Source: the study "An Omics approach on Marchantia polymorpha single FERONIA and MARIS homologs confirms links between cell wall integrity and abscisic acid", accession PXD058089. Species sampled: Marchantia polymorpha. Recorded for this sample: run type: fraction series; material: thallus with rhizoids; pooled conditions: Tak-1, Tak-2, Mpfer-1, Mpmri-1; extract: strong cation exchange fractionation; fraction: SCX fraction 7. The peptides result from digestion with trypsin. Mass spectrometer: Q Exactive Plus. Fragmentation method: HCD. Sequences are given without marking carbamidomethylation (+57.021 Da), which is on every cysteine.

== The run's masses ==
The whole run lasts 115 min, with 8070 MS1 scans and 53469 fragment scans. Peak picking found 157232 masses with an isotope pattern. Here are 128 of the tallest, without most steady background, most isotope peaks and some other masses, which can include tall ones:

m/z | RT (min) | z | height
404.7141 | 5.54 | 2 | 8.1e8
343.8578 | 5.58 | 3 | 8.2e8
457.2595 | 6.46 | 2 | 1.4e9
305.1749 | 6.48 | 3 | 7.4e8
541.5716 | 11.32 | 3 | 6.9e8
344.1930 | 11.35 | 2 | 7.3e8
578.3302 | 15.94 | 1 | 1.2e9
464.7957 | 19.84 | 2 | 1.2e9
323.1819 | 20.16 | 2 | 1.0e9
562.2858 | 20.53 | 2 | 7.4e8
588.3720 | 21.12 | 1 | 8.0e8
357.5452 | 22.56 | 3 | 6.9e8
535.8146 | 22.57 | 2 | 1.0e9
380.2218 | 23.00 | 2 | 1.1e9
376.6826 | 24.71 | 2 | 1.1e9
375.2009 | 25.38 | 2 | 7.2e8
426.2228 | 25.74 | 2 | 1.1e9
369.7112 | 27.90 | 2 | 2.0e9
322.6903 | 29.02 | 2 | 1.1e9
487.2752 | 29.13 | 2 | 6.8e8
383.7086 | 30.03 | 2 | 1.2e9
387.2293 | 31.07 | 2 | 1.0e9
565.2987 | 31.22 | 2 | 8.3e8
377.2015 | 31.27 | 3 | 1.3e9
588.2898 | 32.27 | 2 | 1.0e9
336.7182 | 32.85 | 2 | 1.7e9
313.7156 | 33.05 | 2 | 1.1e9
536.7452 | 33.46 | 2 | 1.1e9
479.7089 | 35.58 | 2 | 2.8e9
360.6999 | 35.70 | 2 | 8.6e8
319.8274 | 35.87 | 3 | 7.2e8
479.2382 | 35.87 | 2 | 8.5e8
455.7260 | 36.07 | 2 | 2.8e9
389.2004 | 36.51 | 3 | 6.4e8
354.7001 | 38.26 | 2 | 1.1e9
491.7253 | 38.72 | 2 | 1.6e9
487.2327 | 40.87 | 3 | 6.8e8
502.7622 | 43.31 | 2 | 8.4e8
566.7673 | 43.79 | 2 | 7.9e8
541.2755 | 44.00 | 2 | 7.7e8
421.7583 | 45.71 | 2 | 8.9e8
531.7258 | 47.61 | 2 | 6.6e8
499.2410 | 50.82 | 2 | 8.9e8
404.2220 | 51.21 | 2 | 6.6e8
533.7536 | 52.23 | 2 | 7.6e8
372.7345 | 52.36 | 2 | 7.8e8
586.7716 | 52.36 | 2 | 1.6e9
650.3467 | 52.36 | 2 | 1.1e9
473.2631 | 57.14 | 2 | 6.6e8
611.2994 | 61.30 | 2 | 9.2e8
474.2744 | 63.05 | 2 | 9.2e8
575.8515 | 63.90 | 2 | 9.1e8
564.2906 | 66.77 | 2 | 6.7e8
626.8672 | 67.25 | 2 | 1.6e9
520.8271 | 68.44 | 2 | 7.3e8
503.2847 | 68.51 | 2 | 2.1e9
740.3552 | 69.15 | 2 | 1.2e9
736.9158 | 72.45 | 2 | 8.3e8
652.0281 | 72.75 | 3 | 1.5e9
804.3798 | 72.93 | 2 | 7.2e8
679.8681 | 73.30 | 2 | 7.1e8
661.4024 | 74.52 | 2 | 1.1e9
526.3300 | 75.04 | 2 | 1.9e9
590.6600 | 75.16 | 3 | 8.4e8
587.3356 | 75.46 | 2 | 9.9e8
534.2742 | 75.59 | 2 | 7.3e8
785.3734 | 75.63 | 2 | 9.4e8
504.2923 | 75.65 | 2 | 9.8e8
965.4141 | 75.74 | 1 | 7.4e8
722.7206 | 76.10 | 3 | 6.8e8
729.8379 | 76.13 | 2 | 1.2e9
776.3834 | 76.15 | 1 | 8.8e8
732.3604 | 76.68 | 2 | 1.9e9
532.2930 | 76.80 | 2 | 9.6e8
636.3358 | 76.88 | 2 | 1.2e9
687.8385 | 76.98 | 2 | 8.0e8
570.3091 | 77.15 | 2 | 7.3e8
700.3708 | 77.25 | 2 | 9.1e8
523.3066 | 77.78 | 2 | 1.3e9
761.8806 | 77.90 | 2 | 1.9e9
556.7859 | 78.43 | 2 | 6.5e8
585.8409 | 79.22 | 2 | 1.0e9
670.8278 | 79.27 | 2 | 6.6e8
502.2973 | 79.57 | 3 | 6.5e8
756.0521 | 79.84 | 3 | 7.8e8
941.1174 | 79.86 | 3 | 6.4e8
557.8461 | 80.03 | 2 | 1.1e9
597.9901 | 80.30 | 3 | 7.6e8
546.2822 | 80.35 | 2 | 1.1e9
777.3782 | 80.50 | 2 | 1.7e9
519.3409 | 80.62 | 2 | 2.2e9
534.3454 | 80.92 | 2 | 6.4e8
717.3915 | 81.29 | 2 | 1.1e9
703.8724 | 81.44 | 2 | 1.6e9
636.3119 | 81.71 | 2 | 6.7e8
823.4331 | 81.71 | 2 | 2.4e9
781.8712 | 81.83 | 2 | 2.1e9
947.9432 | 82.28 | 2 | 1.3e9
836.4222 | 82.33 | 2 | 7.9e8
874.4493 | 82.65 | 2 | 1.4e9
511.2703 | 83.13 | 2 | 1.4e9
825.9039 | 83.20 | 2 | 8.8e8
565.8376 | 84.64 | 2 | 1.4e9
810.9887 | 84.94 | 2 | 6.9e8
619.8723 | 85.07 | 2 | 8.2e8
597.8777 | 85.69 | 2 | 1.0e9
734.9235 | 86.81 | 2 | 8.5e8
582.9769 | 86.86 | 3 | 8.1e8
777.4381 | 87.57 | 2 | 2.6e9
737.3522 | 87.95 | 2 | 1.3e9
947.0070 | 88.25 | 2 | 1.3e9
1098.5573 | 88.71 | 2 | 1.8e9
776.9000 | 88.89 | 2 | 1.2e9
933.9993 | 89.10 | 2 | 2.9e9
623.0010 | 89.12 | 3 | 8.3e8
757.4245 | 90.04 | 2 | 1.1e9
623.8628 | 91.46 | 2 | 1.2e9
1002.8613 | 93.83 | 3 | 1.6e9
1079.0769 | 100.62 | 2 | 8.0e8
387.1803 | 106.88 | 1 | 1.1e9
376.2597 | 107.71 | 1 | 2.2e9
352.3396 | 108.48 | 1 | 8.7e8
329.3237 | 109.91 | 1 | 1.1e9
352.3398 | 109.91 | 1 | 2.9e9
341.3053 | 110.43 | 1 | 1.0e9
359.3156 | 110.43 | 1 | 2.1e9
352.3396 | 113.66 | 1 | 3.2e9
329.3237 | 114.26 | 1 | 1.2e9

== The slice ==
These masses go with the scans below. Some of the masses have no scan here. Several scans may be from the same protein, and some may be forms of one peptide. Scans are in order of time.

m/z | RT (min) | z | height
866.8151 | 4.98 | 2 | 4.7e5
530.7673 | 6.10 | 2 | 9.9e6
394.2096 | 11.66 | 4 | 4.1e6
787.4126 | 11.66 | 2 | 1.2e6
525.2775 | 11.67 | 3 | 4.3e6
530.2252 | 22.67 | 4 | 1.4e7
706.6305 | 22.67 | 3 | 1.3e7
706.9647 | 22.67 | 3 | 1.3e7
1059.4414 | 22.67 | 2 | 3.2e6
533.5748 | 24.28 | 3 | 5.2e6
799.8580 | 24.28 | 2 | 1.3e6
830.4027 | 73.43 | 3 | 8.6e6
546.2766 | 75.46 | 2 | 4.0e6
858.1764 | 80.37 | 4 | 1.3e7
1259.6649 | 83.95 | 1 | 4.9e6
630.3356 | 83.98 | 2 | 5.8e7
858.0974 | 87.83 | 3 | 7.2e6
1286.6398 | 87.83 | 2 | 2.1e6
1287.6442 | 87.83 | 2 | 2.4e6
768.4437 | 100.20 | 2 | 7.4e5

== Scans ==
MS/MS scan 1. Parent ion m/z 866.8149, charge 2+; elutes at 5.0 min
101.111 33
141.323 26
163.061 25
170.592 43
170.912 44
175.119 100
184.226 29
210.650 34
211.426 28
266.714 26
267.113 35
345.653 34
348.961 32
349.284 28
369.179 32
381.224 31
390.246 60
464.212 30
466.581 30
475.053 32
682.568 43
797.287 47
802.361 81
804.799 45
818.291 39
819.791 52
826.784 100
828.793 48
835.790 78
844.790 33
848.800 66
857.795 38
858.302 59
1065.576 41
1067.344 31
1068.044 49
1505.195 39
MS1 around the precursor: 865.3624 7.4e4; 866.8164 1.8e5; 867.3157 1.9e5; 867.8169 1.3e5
Candidate sequences: unidentified

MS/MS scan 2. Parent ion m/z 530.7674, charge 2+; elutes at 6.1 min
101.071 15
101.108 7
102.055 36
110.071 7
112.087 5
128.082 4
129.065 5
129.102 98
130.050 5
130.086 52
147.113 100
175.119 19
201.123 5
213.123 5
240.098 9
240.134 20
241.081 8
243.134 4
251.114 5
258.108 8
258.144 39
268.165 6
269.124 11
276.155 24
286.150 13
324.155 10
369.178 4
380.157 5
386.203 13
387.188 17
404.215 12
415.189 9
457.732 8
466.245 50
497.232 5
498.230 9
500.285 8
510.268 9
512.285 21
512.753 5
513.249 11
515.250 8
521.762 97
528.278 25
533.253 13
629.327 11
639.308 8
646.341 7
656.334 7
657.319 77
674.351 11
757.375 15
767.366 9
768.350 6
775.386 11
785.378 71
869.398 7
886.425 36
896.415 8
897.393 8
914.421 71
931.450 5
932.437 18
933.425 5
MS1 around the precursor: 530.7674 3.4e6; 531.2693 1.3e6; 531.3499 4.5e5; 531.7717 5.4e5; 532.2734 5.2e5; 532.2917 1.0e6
Candidate sequences:
#1 EREIEQEK | 0.99
Fragment ions:
m/z 147.113: y_1
m/z 129.102: y_1-H2O
m/z 521.762: precursor-H2O²⁺
m/z 657.319: b_5
m/z 785.378: b_6
m/z 914.421: b_7
m/z 130.086: y_1-NH3
m/z 466.245: y_7²⁺
m/z 258.144: y_2-H2O
m/z 886.425: a_7
m/z 102.055: a_1
m/z 528.278: b_4
m/z 276.155: y_2
m/z 387.188: y_3-NH3
m/z 757.375: y_6-H2O
m/z 101.071: imm(Q)
m/z 533.253: y_4
m/z 386.203: y_3-H2O
m/z 286.150: b_2
m/z 404.215: y_3
m/z 269.124: b_2-NH3
m/z 629.327: a_5
m/z 775.386: y_6
m/z 767.366: b_6-H2O
m/z 415.189: b_3
m/z 240.098: internal EQ-H2O
m/z 510.268: b_4-H2O
m/z 258.108: internal EQ
m/z 897.393: b_7-NH3
m/z 639.308: b_5-H2O
m/z 457.732: y_7-NH3²⁺
m/z 515.250: y_4-H2O
m/z 896.415: b_7-H2O
m/z 500.285: a_4
m/z 646.341: y_5
m/z 101.108: imm(K)
m/z 768.350: b_6-NH3
m/z 112.087: imm(R-NH3)
m/z 243.134: internal EI

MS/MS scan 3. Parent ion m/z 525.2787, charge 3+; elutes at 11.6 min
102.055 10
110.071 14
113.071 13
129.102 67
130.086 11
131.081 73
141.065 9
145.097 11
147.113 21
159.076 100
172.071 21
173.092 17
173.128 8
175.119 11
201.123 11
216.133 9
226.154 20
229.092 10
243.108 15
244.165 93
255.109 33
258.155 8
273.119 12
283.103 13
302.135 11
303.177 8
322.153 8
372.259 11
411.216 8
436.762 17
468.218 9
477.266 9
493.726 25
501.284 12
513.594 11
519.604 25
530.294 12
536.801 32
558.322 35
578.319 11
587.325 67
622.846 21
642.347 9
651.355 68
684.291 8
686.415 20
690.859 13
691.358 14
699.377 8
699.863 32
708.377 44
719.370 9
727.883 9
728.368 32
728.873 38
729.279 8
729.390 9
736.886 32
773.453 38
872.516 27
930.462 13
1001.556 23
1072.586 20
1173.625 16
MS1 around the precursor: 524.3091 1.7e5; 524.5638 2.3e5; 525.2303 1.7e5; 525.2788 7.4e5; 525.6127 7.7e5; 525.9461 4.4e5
Candidate sequences:
#1 TGNGATAEVSKGEKPK | 0.99
Fragment ions:
m/z 159.076: b_2
m/z 244.165: y_2
m/z 131.081: a_2
m/z 651.355: y_13²⁺
m/z 587.325: y_11²⁺
m/z 129.102: y_1-H2O
m/z 708.377: y_14²⁺
m/z 728.873: y_15-NH3²⁺ M+1
m/z 773.453: y_7
m/z 558.322: y_5
m/z 255.109: b_3-H2O
m/z 736.886: y_15²⁺
m/z 699.863: y_14-NH3²⁺
m/z 728.368: y_15-NH3²⁺
m/z 536.801: y_10²⁺
m/z 872.516: y_8
m/z 519.604: precursor-NH3³⁺
m/z 1001.556: y_9
m/z 622.846: y_12²⁺
m/z 172.071: internal GN
m/z 147.113: y_1
m/z 226.154: y_2-H2O
m/z 1072.586: y_10
m/z 686.415: y_6
m/z 436.762: y_8²⁺
m/z 173.092: internal AT
m/z 243.108: internal NGA
m/z 501.284: y_9²⁺
m/z 273.119: b_3
m/z 302.135: internal TAE
m/z 145.097: internal AT-CO
m/z 372.259: y_3
m/z 578.319: y_11-H2O²⁺
m/z 130.086: y_1-NH3
m/z 229.092: internal GNG
m/z 102.055: imm(E)
m/z 141.065: b_2-H2O
m/z 216.133: internal SK
m/z 642.347: y_13-H2O²⁺
m/z 727.883: y_15-H2O²⁺
m/z 684.291: b_8-H2O
m/z 699.377: y_14-H2O²⁺

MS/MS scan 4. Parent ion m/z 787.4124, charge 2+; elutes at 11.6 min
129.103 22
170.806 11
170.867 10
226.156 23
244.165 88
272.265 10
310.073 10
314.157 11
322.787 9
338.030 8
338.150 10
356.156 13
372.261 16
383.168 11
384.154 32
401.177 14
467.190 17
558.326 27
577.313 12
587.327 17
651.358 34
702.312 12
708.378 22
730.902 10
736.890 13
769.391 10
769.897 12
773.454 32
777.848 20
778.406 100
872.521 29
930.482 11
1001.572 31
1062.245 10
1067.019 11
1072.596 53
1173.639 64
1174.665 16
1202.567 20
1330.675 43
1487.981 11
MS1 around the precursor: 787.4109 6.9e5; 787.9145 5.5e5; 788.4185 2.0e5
The same neutral mass as scan 3, in a different charge state and at about the same time. The peaks in common include scan 3's y_7, y_8, y_9, y_10, y_11²⁺, y_13²⁺, y_14²⁺ and y_15²⁺.
Candidate sequences:
#1 TGNGATAEVSKGEKPK | 0.99
Fragment ions:
m/z 778.406: precursor-H2O²⁺
m/z 244.165: y_2
m/z 1173.639: y_11
m/z 1072.596: y_10
m/z 1330.675: b_14
m/z 651.358: y_13²⁺
m/z 384.154: b_5-NH3
m/z 773.454: y_7
m/z 1001.572: y_9
m/z 872.521: y_8
m/z 558.326: y_5
m/z 226.156: y_2-H2O
m/z 708.378: y_14²⁺
m/z 129.103: y_1-H2O
m/z 1202.567: b_13
m/z 587.327: y_11²⁺
m/z 372.261: y_3
m/z 401.177: b_5
m/z 736.890: y_15²⁺
m/z 702.312: b_8
m/z 383.168: b_5-H2O

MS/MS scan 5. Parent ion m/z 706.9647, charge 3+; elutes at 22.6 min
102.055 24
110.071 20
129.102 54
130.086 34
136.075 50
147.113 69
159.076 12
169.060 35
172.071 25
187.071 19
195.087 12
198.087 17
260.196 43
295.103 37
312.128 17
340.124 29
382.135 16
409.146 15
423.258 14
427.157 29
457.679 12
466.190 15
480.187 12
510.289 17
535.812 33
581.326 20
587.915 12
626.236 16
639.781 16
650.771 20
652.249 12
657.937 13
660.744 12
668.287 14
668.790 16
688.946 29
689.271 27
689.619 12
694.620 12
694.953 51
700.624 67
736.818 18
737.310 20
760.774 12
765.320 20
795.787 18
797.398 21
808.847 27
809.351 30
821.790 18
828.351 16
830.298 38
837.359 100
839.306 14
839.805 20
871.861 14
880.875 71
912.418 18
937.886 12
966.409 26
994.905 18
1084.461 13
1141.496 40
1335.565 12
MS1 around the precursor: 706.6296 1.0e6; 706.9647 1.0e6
Candidate sequences:
#1 EGGNSGSGHGHGGDDSEASYLK with an M+1 precursor | 0.99
Fragment ions:
m/z 837.359: y_17²⁺
m/z 880.875: y_18²⁺
m/z 147.113: y_1
m/z 700.624: precursor-H2O³⁺
m/z 129.102: y_1-H2O
m/z 136.075: imm(Y)
m/z 260.196: y_2
m/z 1141.496: y_11
m/z 169.060: b_2-H2O
m/z 130.086: y_1-NH3
m/z 809.351: y_16²⁺ M+1
m/z 340.124: b_4-H2O
m/z 427.157: b_5-H2O
m/z 808.847: y_16²⁺
m/z 966.409: y_20²⁺
m/z 172.071: internal GN
m/z 102.055: a_1
m/z 797.398: y_7
m/z 581.326: y_5
m/z 110.071: imm(H)
m/z 839.805: b_19-NH3²⁺
m/z 765.320: y_15²⁺
m/z 187.071: b_2
m/z 912.418: y_8
m/z 795.787: b_18-H2O²⁺
m/z 994.905: y_21²⁺
m/z 736.818: y_14²⁺
m/z 510.289: y_4
m/z 668.790: y_13²⁺ M+1
m/z 639.781: y_12²⁺
m/z 828.351: y_17-H2O²⁺
m/z 839.306: b_19-H2O²⁺
m/z 423.258: y_3
m/z 871.861: y_18-H2O²⁺
m/z 668.287: y_13²⁺
m/z 1084.461: y_10
m/z 195.087: internal GH
m/z 937.886: y_19²⁺
m/z 1335.565: y_13
m/z 760.774: b_17-NH3²⁺
m/z 480.187: b_11-H2O²⁺
m/z 652.249: b_15-H2O²⁺
m/z 159.076: a_2

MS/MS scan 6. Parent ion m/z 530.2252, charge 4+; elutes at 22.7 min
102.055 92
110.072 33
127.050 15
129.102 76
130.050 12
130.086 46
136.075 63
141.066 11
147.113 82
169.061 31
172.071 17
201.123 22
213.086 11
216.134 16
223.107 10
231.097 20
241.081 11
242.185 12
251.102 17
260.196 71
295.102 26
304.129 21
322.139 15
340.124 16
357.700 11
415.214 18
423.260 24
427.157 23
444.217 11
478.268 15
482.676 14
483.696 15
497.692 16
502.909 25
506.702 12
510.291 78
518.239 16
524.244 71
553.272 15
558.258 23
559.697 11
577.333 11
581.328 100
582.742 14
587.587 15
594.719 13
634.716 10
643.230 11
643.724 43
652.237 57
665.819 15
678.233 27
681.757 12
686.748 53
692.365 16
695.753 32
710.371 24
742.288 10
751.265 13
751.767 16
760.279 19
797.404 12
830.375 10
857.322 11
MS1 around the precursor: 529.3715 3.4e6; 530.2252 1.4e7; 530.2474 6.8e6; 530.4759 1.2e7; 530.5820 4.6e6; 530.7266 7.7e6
Candidate sequences:
#1 EGGNSGSGHGHGGDDSEASYLK | 0.90
Fragment ions:
m/z 581.328: y_5
m/z 102.055: a_1
m/z 147.113: y_1
m/z 510.291: y_4
m/z 129.102: y_1-H2O
m/z 260.196: y_2
m/z 136.075: imm(Y)
m/z 652.237: b_15-H2O²⁺
m/z 130.086: y_1-NH3
m/z 110.072: imm(H)
m/z 695.753: b_16-H2O²⁺
m/z 169.061: b_2-H2O
m/z 423.260: y_3
m/z 710.371: y_6
m/z 427.157: b_5-H2O
m/z 304.129: internal ASY-H2O
m/z 760.279: b_17-H2O²⁺
m/z 251.102: internal SY
m/z 172.071: internal GN
m/z 340.124: b_4-H2O
m/z 692.365: y_6-H2O
m/z 322.139: internal ASY
m/z 587.587: y_18³⁺
m/z 594.719: b_14-H2O²⁺
m/z 797.404: y_7
m/z 242.185: y_2-H2O
m/z 223.107: internal SY-CO

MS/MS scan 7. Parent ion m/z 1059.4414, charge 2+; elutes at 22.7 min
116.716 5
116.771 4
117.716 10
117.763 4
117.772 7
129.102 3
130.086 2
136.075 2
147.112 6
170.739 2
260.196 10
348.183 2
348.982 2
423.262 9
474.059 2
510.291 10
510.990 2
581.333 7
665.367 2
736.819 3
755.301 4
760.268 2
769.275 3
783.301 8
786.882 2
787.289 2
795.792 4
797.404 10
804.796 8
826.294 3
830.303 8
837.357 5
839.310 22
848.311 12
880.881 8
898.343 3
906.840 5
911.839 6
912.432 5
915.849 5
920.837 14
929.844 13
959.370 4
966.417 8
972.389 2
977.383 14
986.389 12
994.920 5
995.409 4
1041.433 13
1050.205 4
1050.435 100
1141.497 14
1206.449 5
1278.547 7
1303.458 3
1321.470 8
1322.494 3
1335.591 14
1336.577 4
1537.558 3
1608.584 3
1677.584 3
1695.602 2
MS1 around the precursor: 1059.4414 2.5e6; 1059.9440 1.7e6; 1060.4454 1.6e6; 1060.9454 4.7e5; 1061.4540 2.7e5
The same neutral mass as scan 6, in a different charge state and at about the same time. Recurring here: that scan's y_1, y_2, y_3, y_4, y_5 and y_7.
Candidate sequences:
#1 EGGNSGSGHGHGGDDSEASYLK | 0.99
Fragment ions:
m/z 1050.435: precursor-H2O²⁺
m/z 839.310: b_19-H2O²⁺
m/z 977.383: b_11
m/z 1335.591: y_13
m/z 920.837: b_20-H2O²⁺
m/z 1141.497: y_11
m/z 929.844: b_20²⁺
m/z 848.311: b_19²⁺
m/z 986.389: b_21²⁺
m/z 510.291: y_4
m/z 797.404: y_7
m/z 260.196: y_2
m/z 423.262: y_3
m/z 1321.470: b_15
m/z 783.301: b_9
m/z 880.881: y_18²⁺
m/z 966.417: y_20²⁺
m/z 804.796: b_18²⁺
m/z 1278.547: y_12
m/z 581.333: y_5
m/z 147.112: y_1
m/z 912.432: y_8
m/z 1206.449: b_14
m/z 837.357: y_17²⁺
m/z 994.920: y_21²⁺
m/z 755.301: a_9
m/z 795.792: b_18-H2O²⁺
m/z 959.370: b_11-H2O
m/z 129.102: y_1-H2O
m/z 1608.584: b_18
m/z 1677.584: b_19-H2O
m/z 736.819: y_14²⁺
m/z 1537.558: b_17
m/z 769.275: b_17²⁺
m/z 1303.458: b_15-H2O
m/z 760.268: b_17-H2O²⁺
m/z 1695.602: b_19
m/z 130.086: y_1-NH3
m/z 136.075: imm(Y)

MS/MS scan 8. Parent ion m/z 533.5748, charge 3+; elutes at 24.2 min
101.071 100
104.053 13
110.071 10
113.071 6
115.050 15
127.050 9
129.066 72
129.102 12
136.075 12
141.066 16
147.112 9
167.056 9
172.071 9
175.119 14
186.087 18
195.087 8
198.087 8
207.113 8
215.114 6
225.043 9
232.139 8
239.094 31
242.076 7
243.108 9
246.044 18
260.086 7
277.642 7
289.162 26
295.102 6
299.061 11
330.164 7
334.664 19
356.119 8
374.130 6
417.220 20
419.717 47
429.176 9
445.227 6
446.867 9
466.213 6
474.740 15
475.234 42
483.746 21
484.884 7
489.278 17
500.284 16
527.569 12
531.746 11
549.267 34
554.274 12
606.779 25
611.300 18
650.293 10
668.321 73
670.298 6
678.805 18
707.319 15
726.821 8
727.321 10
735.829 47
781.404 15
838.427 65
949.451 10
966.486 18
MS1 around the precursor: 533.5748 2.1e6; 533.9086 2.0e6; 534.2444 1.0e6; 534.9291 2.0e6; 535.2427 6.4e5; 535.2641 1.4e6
Candidate sequences:
#1 GAGGGSDMQGLGGHQGGR | 0.99
Fragment ions:
m/z 101.071: a_2
m/z 668.321: y_7
m/z 129.066: b_2
m/z 838.427: y_9
m/z 419.717: y_9²⁺
m/z 735.829: y_16²⁺
m/z 475.234: y_10-NH3²⁺
m/z 549.267: y_11²⁺
m/z 289.162: y_3
m/z 606.779: y_12²⁺
m/z 483.746: y_10²⁺
m/z 417.220: y_4
m/z 334.664: y_7²⁺
m/z 678.805: y_14²⁺
m/z 611.300: y_6
m/z 186.087: b_3
m/z 966.486: y_10
m/z 781.404: y_8
m/z 707.319: y_15²⁺
m/z 115.050: internal GG
m/z 175.119: y_1
m/z 104.053: imm(M)
m/z 554.274: y_5
m/z 527.569: precursor-H2O³⁺
m/z 727.321: y_16-NH3²⁺
m/z 650.293: y_13²⁺
m/z 110.071: imm(H)
m/z 949.451: y_10-NH3
m/z 172.071: internal GGG
m/z 243.108: b_4
m/z 726.821: y_16-H2O²⁺
m/z 195.087: internal GH
m/z 232.139: y_2
m/z 277.642: y_5²⁺
m/z 260.086: internal GSD
m/z 242.076: internal GSD-H2O
m/z 215.114: y_2-NH3
m/z 670.298: y_14-NH3²⁺

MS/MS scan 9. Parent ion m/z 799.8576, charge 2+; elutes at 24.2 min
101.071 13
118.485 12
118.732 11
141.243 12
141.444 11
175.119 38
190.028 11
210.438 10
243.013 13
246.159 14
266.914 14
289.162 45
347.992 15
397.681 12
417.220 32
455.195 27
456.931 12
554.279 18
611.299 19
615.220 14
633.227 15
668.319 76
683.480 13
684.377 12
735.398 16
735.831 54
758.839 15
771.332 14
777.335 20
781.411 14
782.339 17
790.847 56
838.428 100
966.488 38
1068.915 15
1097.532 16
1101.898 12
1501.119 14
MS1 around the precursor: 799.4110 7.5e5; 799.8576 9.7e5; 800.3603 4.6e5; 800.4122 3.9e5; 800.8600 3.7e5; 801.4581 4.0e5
The same neutral mass as scan 8, at another charge and at about the same time. The peaks in common include scan 8's y_4, y_5, y_6, y_7, y_8, y_9, y_10 and y_16²⁺.
Candidate sequences:
#1 GAGGGSDMQGLGGHQGGR | 0.99
Fragment ions:
m/z 838.428: y_9
m/z 668.319: y_7
m/z 790.847: precursor-H2O²⁺
m/z 735.831: y_16²⁺
m/z 289.162: y_3
m/z 966.488: y_10
m/z 175.119: y_1
m/z 417.220: y_4
m/z 611.299: y_6
m/z 554.279: y_5
m/z 1097.532: y_11
m/z 633.227: b_8
m/z 781.411: y_8
m/z 615.220: b_8-H2O
m/z 101.071: a_2

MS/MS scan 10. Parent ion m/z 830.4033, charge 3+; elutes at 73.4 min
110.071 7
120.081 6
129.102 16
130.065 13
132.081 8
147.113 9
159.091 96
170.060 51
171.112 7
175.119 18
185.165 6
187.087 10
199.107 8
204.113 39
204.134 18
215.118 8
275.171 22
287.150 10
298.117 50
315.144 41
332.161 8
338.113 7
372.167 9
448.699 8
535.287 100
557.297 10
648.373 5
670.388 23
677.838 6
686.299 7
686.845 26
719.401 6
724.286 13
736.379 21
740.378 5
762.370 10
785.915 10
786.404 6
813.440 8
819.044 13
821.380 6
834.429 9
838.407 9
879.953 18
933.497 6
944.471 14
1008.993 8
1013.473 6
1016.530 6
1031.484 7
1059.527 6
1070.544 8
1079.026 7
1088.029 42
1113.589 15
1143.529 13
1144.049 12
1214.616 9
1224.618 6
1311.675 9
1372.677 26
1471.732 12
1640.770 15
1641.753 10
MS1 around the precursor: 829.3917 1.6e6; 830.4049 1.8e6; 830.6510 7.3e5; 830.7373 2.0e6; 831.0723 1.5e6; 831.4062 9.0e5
Candidate sequences:
#1 WQGTEETSVVGTGSHVDAIPYAGK | 0.99
Fragment ions:
m/z 535.287: y_5
m/z 159.091: imm(W)
m/z 298.117: b_2-NH3
m/z 1088.029: y_22²⁺
m/z 315.144: b_2
m/z 686.845: y_14²⁺
m/z 1372.677: y_14
m/z 275.171: y_3
m/z 736.379: y_15²⁺
m/z 204.134: y_2
m/z 879.953: y_18²⁺
m/z 129.102: y_1-H2O
m/z 944.471: y_19²⁺
m/z 1143.529: b_22²⁺
m/z 1471.732: y_15
m/z 287.150: a_2
m/z 785.915: y_16²⁺
m/z 1214.616: y_12
m/z 834.429: y_8
m/z 372.167: b_3
m/z 147.113: y_1
m/z 1008.993: y_20²⁺
m/z 1070.544: y_10
m/z 332.161: internal PYA
m/z 110.071: imm(H)
m/z 1079.026: y_22-H2O²⁺
m/z 933.497: y_9
m/z 1059.527: y_21²⁺
m/z 677.838: y_14-H2O²⁺
m/z 719.401: y_7
m/z 648.373: y_6

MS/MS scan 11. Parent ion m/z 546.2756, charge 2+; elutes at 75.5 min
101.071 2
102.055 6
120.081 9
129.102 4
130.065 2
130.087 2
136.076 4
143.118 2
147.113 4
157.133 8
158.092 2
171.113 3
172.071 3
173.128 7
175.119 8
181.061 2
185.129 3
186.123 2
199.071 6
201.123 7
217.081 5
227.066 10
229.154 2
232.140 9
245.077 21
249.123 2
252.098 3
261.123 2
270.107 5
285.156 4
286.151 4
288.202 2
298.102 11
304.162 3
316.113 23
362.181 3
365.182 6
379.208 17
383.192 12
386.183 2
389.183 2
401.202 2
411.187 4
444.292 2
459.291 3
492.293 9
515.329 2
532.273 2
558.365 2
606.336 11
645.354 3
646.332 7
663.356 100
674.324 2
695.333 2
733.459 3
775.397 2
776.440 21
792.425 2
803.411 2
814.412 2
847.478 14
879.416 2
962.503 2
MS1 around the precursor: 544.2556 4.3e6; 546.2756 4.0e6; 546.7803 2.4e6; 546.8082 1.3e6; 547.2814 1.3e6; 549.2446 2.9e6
Candidate sequences:
#1 EDAIGNIFGR | 0.99
Fragment ions:
m/z 663.356: y_6
m/z 316.113: b_3
m/z 776.440: y_7
m/z 245.077: b_2
m/z 379.208: y_3
m/z 847.478: y_8
m/z 298.102: b_3-H2O
m/z 606.336: y_5
m/z 227.066: b_2-H2O
m/z 232.140: y_2
m/z 120.081: imm(F)
m/z 492.293: y_4
m/z 175.119: y_1
m/z 157.133: internal AI-CO
m/z 646.332: y_6-NH3
m/z 102.055: a_1
m/z 217.081: a_2
m/z 285.156: internal IGN
m/z 411.187: b_4-H2O
m/z 172.071: internal GN
m/z 362.181: y_3-NH3
m/z 171.113: internal IG
m/z 185.129: internal AI
m/z 143.118: internal IG-CO
m/z 962.503: y_9
m/z 158.092: y_1-NH3
m/z 695.333: b_7-H2O

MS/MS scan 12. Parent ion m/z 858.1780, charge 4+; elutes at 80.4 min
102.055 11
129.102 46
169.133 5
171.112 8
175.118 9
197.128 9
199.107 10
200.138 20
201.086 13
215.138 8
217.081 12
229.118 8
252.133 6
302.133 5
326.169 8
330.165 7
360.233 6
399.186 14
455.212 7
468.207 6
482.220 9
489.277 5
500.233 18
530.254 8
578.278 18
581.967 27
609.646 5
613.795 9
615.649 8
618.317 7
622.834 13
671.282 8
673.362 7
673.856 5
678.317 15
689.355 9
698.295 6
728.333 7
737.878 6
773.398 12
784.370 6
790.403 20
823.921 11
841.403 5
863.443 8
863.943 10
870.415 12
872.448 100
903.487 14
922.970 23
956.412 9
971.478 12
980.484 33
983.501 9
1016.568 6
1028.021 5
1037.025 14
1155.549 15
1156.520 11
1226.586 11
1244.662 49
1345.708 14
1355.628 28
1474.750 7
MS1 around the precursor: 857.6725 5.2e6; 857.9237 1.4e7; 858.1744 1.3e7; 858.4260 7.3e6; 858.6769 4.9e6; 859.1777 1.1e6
Candidate sequences:
#1 AKPVEETDLGDAEIDTPTAETPMLLTAEEGKR with an M+2 precursor | 0.99
Fragment ions:
m/z 872.448: y_16²⁺
m/z 1244.662: y_11
m/z 980.484: y_18²⁺
m/z 1355.628: b_13
m/z 581.967: y_16³⁺
m/z 922.970: y_17²⁺
m/z 790.403: y_7
m/z 200.138: b_2
m/z 500.233: internal PTAET
m/z 578.278: b_11²⁺
m/z 678.317: b_13²⁺
m/z 1155.549: b_11
m/z 903.487: y_8
m/z 1345.708: y_12
m/z 1037.025: y_19²⁺
m/z 399.186: internal PTAE
m/z 622.834: y_11²⁺
m/z 201.086: internal AE
m/z 773.398: y_14²⁺
m/z 971.478: y_18-H2O²⁺
m/z 870.415: b_8
m/z 217.081: internal TD
m/z 102.055: imm(E)
m/z 823.921: y_15²⁺
m/z 1226.586: b_12
m/z 863.943: y_16-H2O²⁺ M+1
m/z 199.107: internal TP
m/z 689.355: y_6
m/z 983.501: b_9
m/z 613.795: b_12²⁺
m/z 197.128: internal PV
m/z 175.118: y_1
m/z 326.169: internal PVE
m/z 863.443: y_16-H2O²⁺
m/z 615.649: y_17³⁺
m/z 229.118: internal VE
m/z 671.282: internal PVEETD
m/z 215.138: internal LT
m/z 171.112: internal LG
m/z 1474.750: y_13
m/z 673.362: y_12²⁺
m/z 330.165: internal TDL
m/z 618.317: y_5
m/z 455.212: internal PVEE
m/z 1016.568: y_9
m/z 737.878: y_13²⁺
m/z 360.233: y_3
m/z 489.277: y_4
m/z 169.133: internal PV-CO
m/z 1028.021: y_19-H2O²⁺
m/z 302.133: internal TAE

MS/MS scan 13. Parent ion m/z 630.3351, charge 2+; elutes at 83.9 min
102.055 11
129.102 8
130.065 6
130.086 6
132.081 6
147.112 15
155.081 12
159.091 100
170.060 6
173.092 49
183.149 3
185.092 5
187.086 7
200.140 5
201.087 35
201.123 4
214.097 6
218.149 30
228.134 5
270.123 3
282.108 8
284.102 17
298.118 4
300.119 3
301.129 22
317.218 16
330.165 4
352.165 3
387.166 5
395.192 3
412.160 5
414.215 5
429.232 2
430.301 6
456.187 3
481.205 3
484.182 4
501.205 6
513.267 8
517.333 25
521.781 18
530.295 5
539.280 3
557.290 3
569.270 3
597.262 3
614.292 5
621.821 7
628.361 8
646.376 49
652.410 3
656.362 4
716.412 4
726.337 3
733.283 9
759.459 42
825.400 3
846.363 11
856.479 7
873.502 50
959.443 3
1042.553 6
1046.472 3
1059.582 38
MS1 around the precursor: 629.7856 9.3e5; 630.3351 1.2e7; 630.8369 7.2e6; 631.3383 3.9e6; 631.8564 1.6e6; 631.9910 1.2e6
Candidate sequences:
#1 AEWNLESLVAK | 0.99
Fragment ions:
m/z 159.091: imm(W)
m/z 873.502: y_8
m/z 646.376: y_6
m/z 173.092: a_2
m/z 759.459: y_7
m/z 1059.582: y_9
m/z 201.087: b_2
m/z 218.149: y_2
m/z 517.333: y_5
m/z 301.129: internal WN
m/z 521.781: y_9-NH3²⁺
m/z 317.218: y_3
m/z 147.112: y_1
m/z 102.055: imm(E)
m/z 129.102: y_1-H2O
m/z 628.361: y_6-H2O
m/z 856.479: y_8-NH3
m/z 621.821: precursor-NH3²⁺
m/z 501.205: b_4
m/z 430.301: y_4
m/z 130.086: y_1-NH3
m/z 1042.553: y_9-NH3
m/z 530.295: y_9²⁺
m/z 387.166: b_3
m/z 414.215: internal WNL
m/z 200.140: y_2-H2O
m/z 228.134: internal NL
m/z 614.292: b_5
m/z 201.123: y_2-NH3
m/z 484.182: b_4-NH3
m/z 330.165: internal LES
m/z 597.262: b_5-NH3
m/z 429.232: internal ESLV

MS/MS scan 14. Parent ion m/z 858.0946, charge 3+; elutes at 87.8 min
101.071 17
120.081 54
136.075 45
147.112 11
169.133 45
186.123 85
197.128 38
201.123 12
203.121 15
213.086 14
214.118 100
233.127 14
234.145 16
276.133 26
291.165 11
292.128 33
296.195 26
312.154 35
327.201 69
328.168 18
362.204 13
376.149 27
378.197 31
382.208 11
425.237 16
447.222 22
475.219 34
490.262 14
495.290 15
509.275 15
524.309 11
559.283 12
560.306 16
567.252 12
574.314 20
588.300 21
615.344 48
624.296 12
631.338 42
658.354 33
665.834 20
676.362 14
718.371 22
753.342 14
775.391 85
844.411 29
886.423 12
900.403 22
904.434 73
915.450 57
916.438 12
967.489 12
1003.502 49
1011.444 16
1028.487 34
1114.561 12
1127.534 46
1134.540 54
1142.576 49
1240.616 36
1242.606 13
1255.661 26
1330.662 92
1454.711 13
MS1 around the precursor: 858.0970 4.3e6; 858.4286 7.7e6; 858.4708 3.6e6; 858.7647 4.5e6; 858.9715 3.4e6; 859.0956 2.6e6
Candidate sequences:
#1 NVIYSVYQFQPVMVEGSGPVSGSK | 0.99
Fragment ions:
m/z 214.118: b_2
m/z 1330.662: y_14
m/z 775.391: y_9
m/z 186.123: a_2
m/z 904.434: y_10
m/z 327.201: b_3
m/z 1134.540: y_12
m/z 120.081: imm(F)
m/z 1003.502: y_11
m/z 136.075: imm(Y)
m/z 169.133: internal PV-CO
m/z 631.338: y_7
m/z 197.128: internal PV
m/z 292.128: internal YQ
m/z 658.354: b_6-H2O
m/z 378.197: y_4
m/z 276.133: internal QF
m/z 718.371: y_8
m/z 574.314: y_6
m/z 665.834: y_14²⁺
m/z 328.168: internal PVM
m/z 101.071: imm(Q)
m/z 234.145: y_2
m/z 490.262: b_4
m/z 676.362: b_6
m/z 1242.606: b_10
m/z 567.252: internal YQFQ
m/z 886.423: y_10-H2O
m/z 1114.561: b_9
m/z 967.489: b_8
m/z 559.283: b_5-H2O
m/z 147.112: y_1
m/z 291.165: y_3
Probable co-eluting peptide: VTLFLNLANDPTIER/2 at m/z 858.47, with b_2 201.123, y_5 615.344, y_7 844.411, y_8 915.450, y_10 1142.576, y_11 1255.661

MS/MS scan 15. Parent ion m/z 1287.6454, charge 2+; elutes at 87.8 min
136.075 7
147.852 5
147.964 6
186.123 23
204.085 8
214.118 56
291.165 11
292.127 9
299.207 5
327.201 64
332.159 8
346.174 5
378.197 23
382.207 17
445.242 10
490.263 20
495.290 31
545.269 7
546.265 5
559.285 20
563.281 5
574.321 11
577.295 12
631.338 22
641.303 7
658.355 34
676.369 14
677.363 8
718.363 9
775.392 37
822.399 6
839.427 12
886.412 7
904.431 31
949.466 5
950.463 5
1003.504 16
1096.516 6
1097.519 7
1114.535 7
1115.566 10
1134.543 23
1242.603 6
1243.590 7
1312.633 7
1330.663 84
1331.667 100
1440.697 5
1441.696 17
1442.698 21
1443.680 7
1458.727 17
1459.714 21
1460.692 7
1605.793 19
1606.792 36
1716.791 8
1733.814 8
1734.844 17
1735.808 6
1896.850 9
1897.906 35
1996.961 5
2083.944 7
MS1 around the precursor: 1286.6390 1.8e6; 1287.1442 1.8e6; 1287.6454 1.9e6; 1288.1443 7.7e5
Candidate sequences:
#1 NVIYSVYQFQPVMVEGSGPVSGSK with an M+2 precursor | 0.90
#2 NVIYSVYQ[+0.9840]FQPVMVEGSGPVSGSK with an M+1 precursor | 0.05
The 1 Da shift has two readings: isotope or deamidation.
Fragment ions, assuming the first:
m/z 1331.667: y_14 M+1
m/z 1330.663: y_14
m/z 327.201: b_3
m/z 214.118: b_2
m/z 775.392: y_9
m/z 1606.792: y_16 M+1
m/z 658.355: b_6-H2O
m/z 904.431: y_10
m/z 186.123: a_2
m/z 378.197: y_4
m/z 1134.543: y_12
m/z 631.338: y_7
m/z 1442.698: y_15-NH3 M+1
m/z 559.285: b_5-H2O
m/z 490.263: b_4
m/z 1605.793: y_16
m/z 1458.727: y_15
m/z 1441.696: y_15-NH3
m/z 1003.504: y_11
m/z 676.369: b_6
m/z 839.427: b_7
m/z 577.295: b_5
m/z 574.321: y_6
m/z 291.165: y_3
m/z 292.127: internal YQ
m/z 718.363: y_8
m/z 136.075: imm(Y)
m/z 1097.519: b_9-NH3
m/z 822.399: b_7-NH3
m/z 1242.603: b_10
m/z 950.463: b_8-NH3
m/z 1440.697: y_15-H2O
m/z 299.207: a_3
m/z 949.466: b_8-H2O

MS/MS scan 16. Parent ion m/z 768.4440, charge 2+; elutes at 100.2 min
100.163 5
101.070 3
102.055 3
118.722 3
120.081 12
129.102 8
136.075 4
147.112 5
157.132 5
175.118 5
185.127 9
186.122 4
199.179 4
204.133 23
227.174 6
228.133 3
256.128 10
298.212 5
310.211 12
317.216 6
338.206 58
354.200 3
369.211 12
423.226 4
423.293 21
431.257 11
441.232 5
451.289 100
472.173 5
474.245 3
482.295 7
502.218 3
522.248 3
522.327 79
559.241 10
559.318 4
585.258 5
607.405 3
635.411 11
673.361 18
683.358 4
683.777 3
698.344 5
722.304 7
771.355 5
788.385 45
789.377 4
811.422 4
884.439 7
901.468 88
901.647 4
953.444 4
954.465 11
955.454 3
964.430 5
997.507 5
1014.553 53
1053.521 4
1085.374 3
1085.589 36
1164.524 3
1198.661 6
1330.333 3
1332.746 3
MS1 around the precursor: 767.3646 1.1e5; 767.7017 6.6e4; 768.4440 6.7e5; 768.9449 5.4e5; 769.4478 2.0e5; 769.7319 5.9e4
Candidate sequences:
#1 [-17.0265]-QLILAILDNQNLGK | 0.99
Fragment ions:
m/z 451.289: b_4
m/z 901.468: y_8
m/z 522.327: b_5
m/z 338.206: b_3
m/z 1014.553: y_9
m/z 788.385: y_7
m/z 1085.589: y_10
m/z 204.133: y_2
m/z 423.293: a_4
m/z 673.361: y_6
m/z 310.211: a_3
m/z 635.411: b_6
m/z 431.257: y_4
m/z 185.127: internal LA
m/z 129.102: y_1-H2O
m/z 884.439: y_8-NH3
m/z 227.174: internal LI
m/z 317.216: y_3
m/z 1198.661: y_11
m/z 298.212: internal ILA
m/z 147.112: y_1
m/z 472.173: internal DNQN
m/z 157.132: internal LA-CO
m/z 771.355: y_7-NH3
m/z 199.179: internal LI-CO
m/z 559.318: y_5
m/z 186.122: y_2-H2O
m/z 1332.746: b_12
m/z 101.070: imm(Q)
m/z 228.133: internal NL

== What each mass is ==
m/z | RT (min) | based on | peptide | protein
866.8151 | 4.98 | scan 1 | unlabelled | -
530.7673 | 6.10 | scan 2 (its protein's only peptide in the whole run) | EREIEQEK | Uncharacterized protein (A0A176W6M8) (rests on one peptide)
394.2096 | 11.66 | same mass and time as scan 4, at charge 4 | TGNGATAEVSKGEKPK | Protein translocase subunit SecA (A0AAF6BGP6)
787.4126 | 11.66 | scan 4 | TGNGATAEVSKGEKPK | Protein translocase subunit SecA (A0AAF6BGP6)
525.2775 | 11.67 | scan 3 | TGNGATAEVSKGEKPK | Protein translocase subunit SecA (A0AAF6BGP6)
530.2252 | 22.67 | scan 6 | EGGNSGSGHGHGGDDSEASYLK | SS18 N-terminal domain-containing protein (A0A176W0V8)
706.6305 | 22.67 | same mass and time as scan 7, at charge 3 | EGGNSGSGHGHGGDDSEASYLK | SS18 N-terminal domain-containing protein (A0A176W0V8)
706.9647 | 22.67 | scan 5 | EGGNSGSGHGHGGDDSEASYLK with an M+1 precursor | SS18 N-terminal domain-containing protein (A0A176W0V8)
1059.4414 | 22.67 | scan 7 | EGGNSGSGHGHGGDDSEASYLK | SS18 N-terminal domain-containing protein (A0A176W0V8)
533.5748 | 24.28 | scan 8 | GAGGGSDMQGLGGHQGGR | SS18 N-terminal domain-containing protein (A0A176W0V8)
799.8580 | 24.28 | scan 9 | GAGGGSDMQGLGGHQGGR | SS18 N-terminal domain-containing protein (A0A176W0V8)
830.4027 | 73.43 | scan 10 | WQGTEETSVVGTGSHVDAIPYAGK | Peptidase M20 dimerisation domain-containing protein (A0A176W4M9)
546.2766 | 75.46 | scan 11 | EDAIGNIFGR | Peptidase M20 dimerisation domain-containing protein (A0A176W4M9)
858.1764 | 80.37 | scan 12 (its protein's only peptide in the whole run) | AKPVEETDLGDAEIDTPTAETPMLLTAEEGKR with an M+2 precursor | Uncharacterized protein (A0A176W6M8) (rests on one peptide)
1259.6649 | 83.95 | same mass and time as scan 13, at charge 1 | AEWNLESLVAK | Protein translocase subunit SecA (A0AAF6BGP6)
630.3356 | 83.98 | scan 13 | AEWNLESLVAK | Protein translocase subunit SecA (A0AAF6BGP6)
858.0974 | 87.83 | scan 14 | NVIYSVYQFQPVMVEGSGPVSGSK | Protein translocase subunit SecA (A0AAF6BGP6)
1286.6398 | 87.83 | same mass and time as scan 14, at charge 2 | NVIYSVYQFQPVMVEGSGPVSGSK | Protein translocase subunit SecA (A0AAF6BGP6)
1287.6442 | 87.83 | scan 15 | NVIYSVYQFQPVMVEGSGPVSGSK with an M+2 precursor | Protein translocase subunit SecA (A0AAF6BGP6)
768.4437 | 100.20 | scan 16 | [-17.0265]-QLILAILDNQNLGK | SS18 N-terminal domain-containing protein (A0A176W0V8)

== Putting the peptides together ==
- Scans 2 and 12: 2 peptides of Uncharacterized protein (AXG93_1335s1360, A0A176W6M8). These scans cover residues 124-131 and 147-178 of its 287 residues.
- Scans 3, 4, 13, 14 and 15: 3 peptides of Protein translocase subunit SecA (Mp_5g09750, A0AAF6BGP6). These scans cover residues 876-886, 1001-1024 and 1030-1045 of its 1058 residues.
- Scans 5, 6, 7, 8, 9 and 16: 3 peptides of SS18 N-terminal domain-containing protein (AXG93_4118s1100, A0A176W0V8). These scans cover residues 27-40 and 189-228 of its 235 residues.
- Scans 10 and 11: 2 peptides of Peptidase M20 dimerisation domain-containing protein (AXG93_1062s1160, A0A176W4M9). These scans cover residues 100-133 of its 671 residues.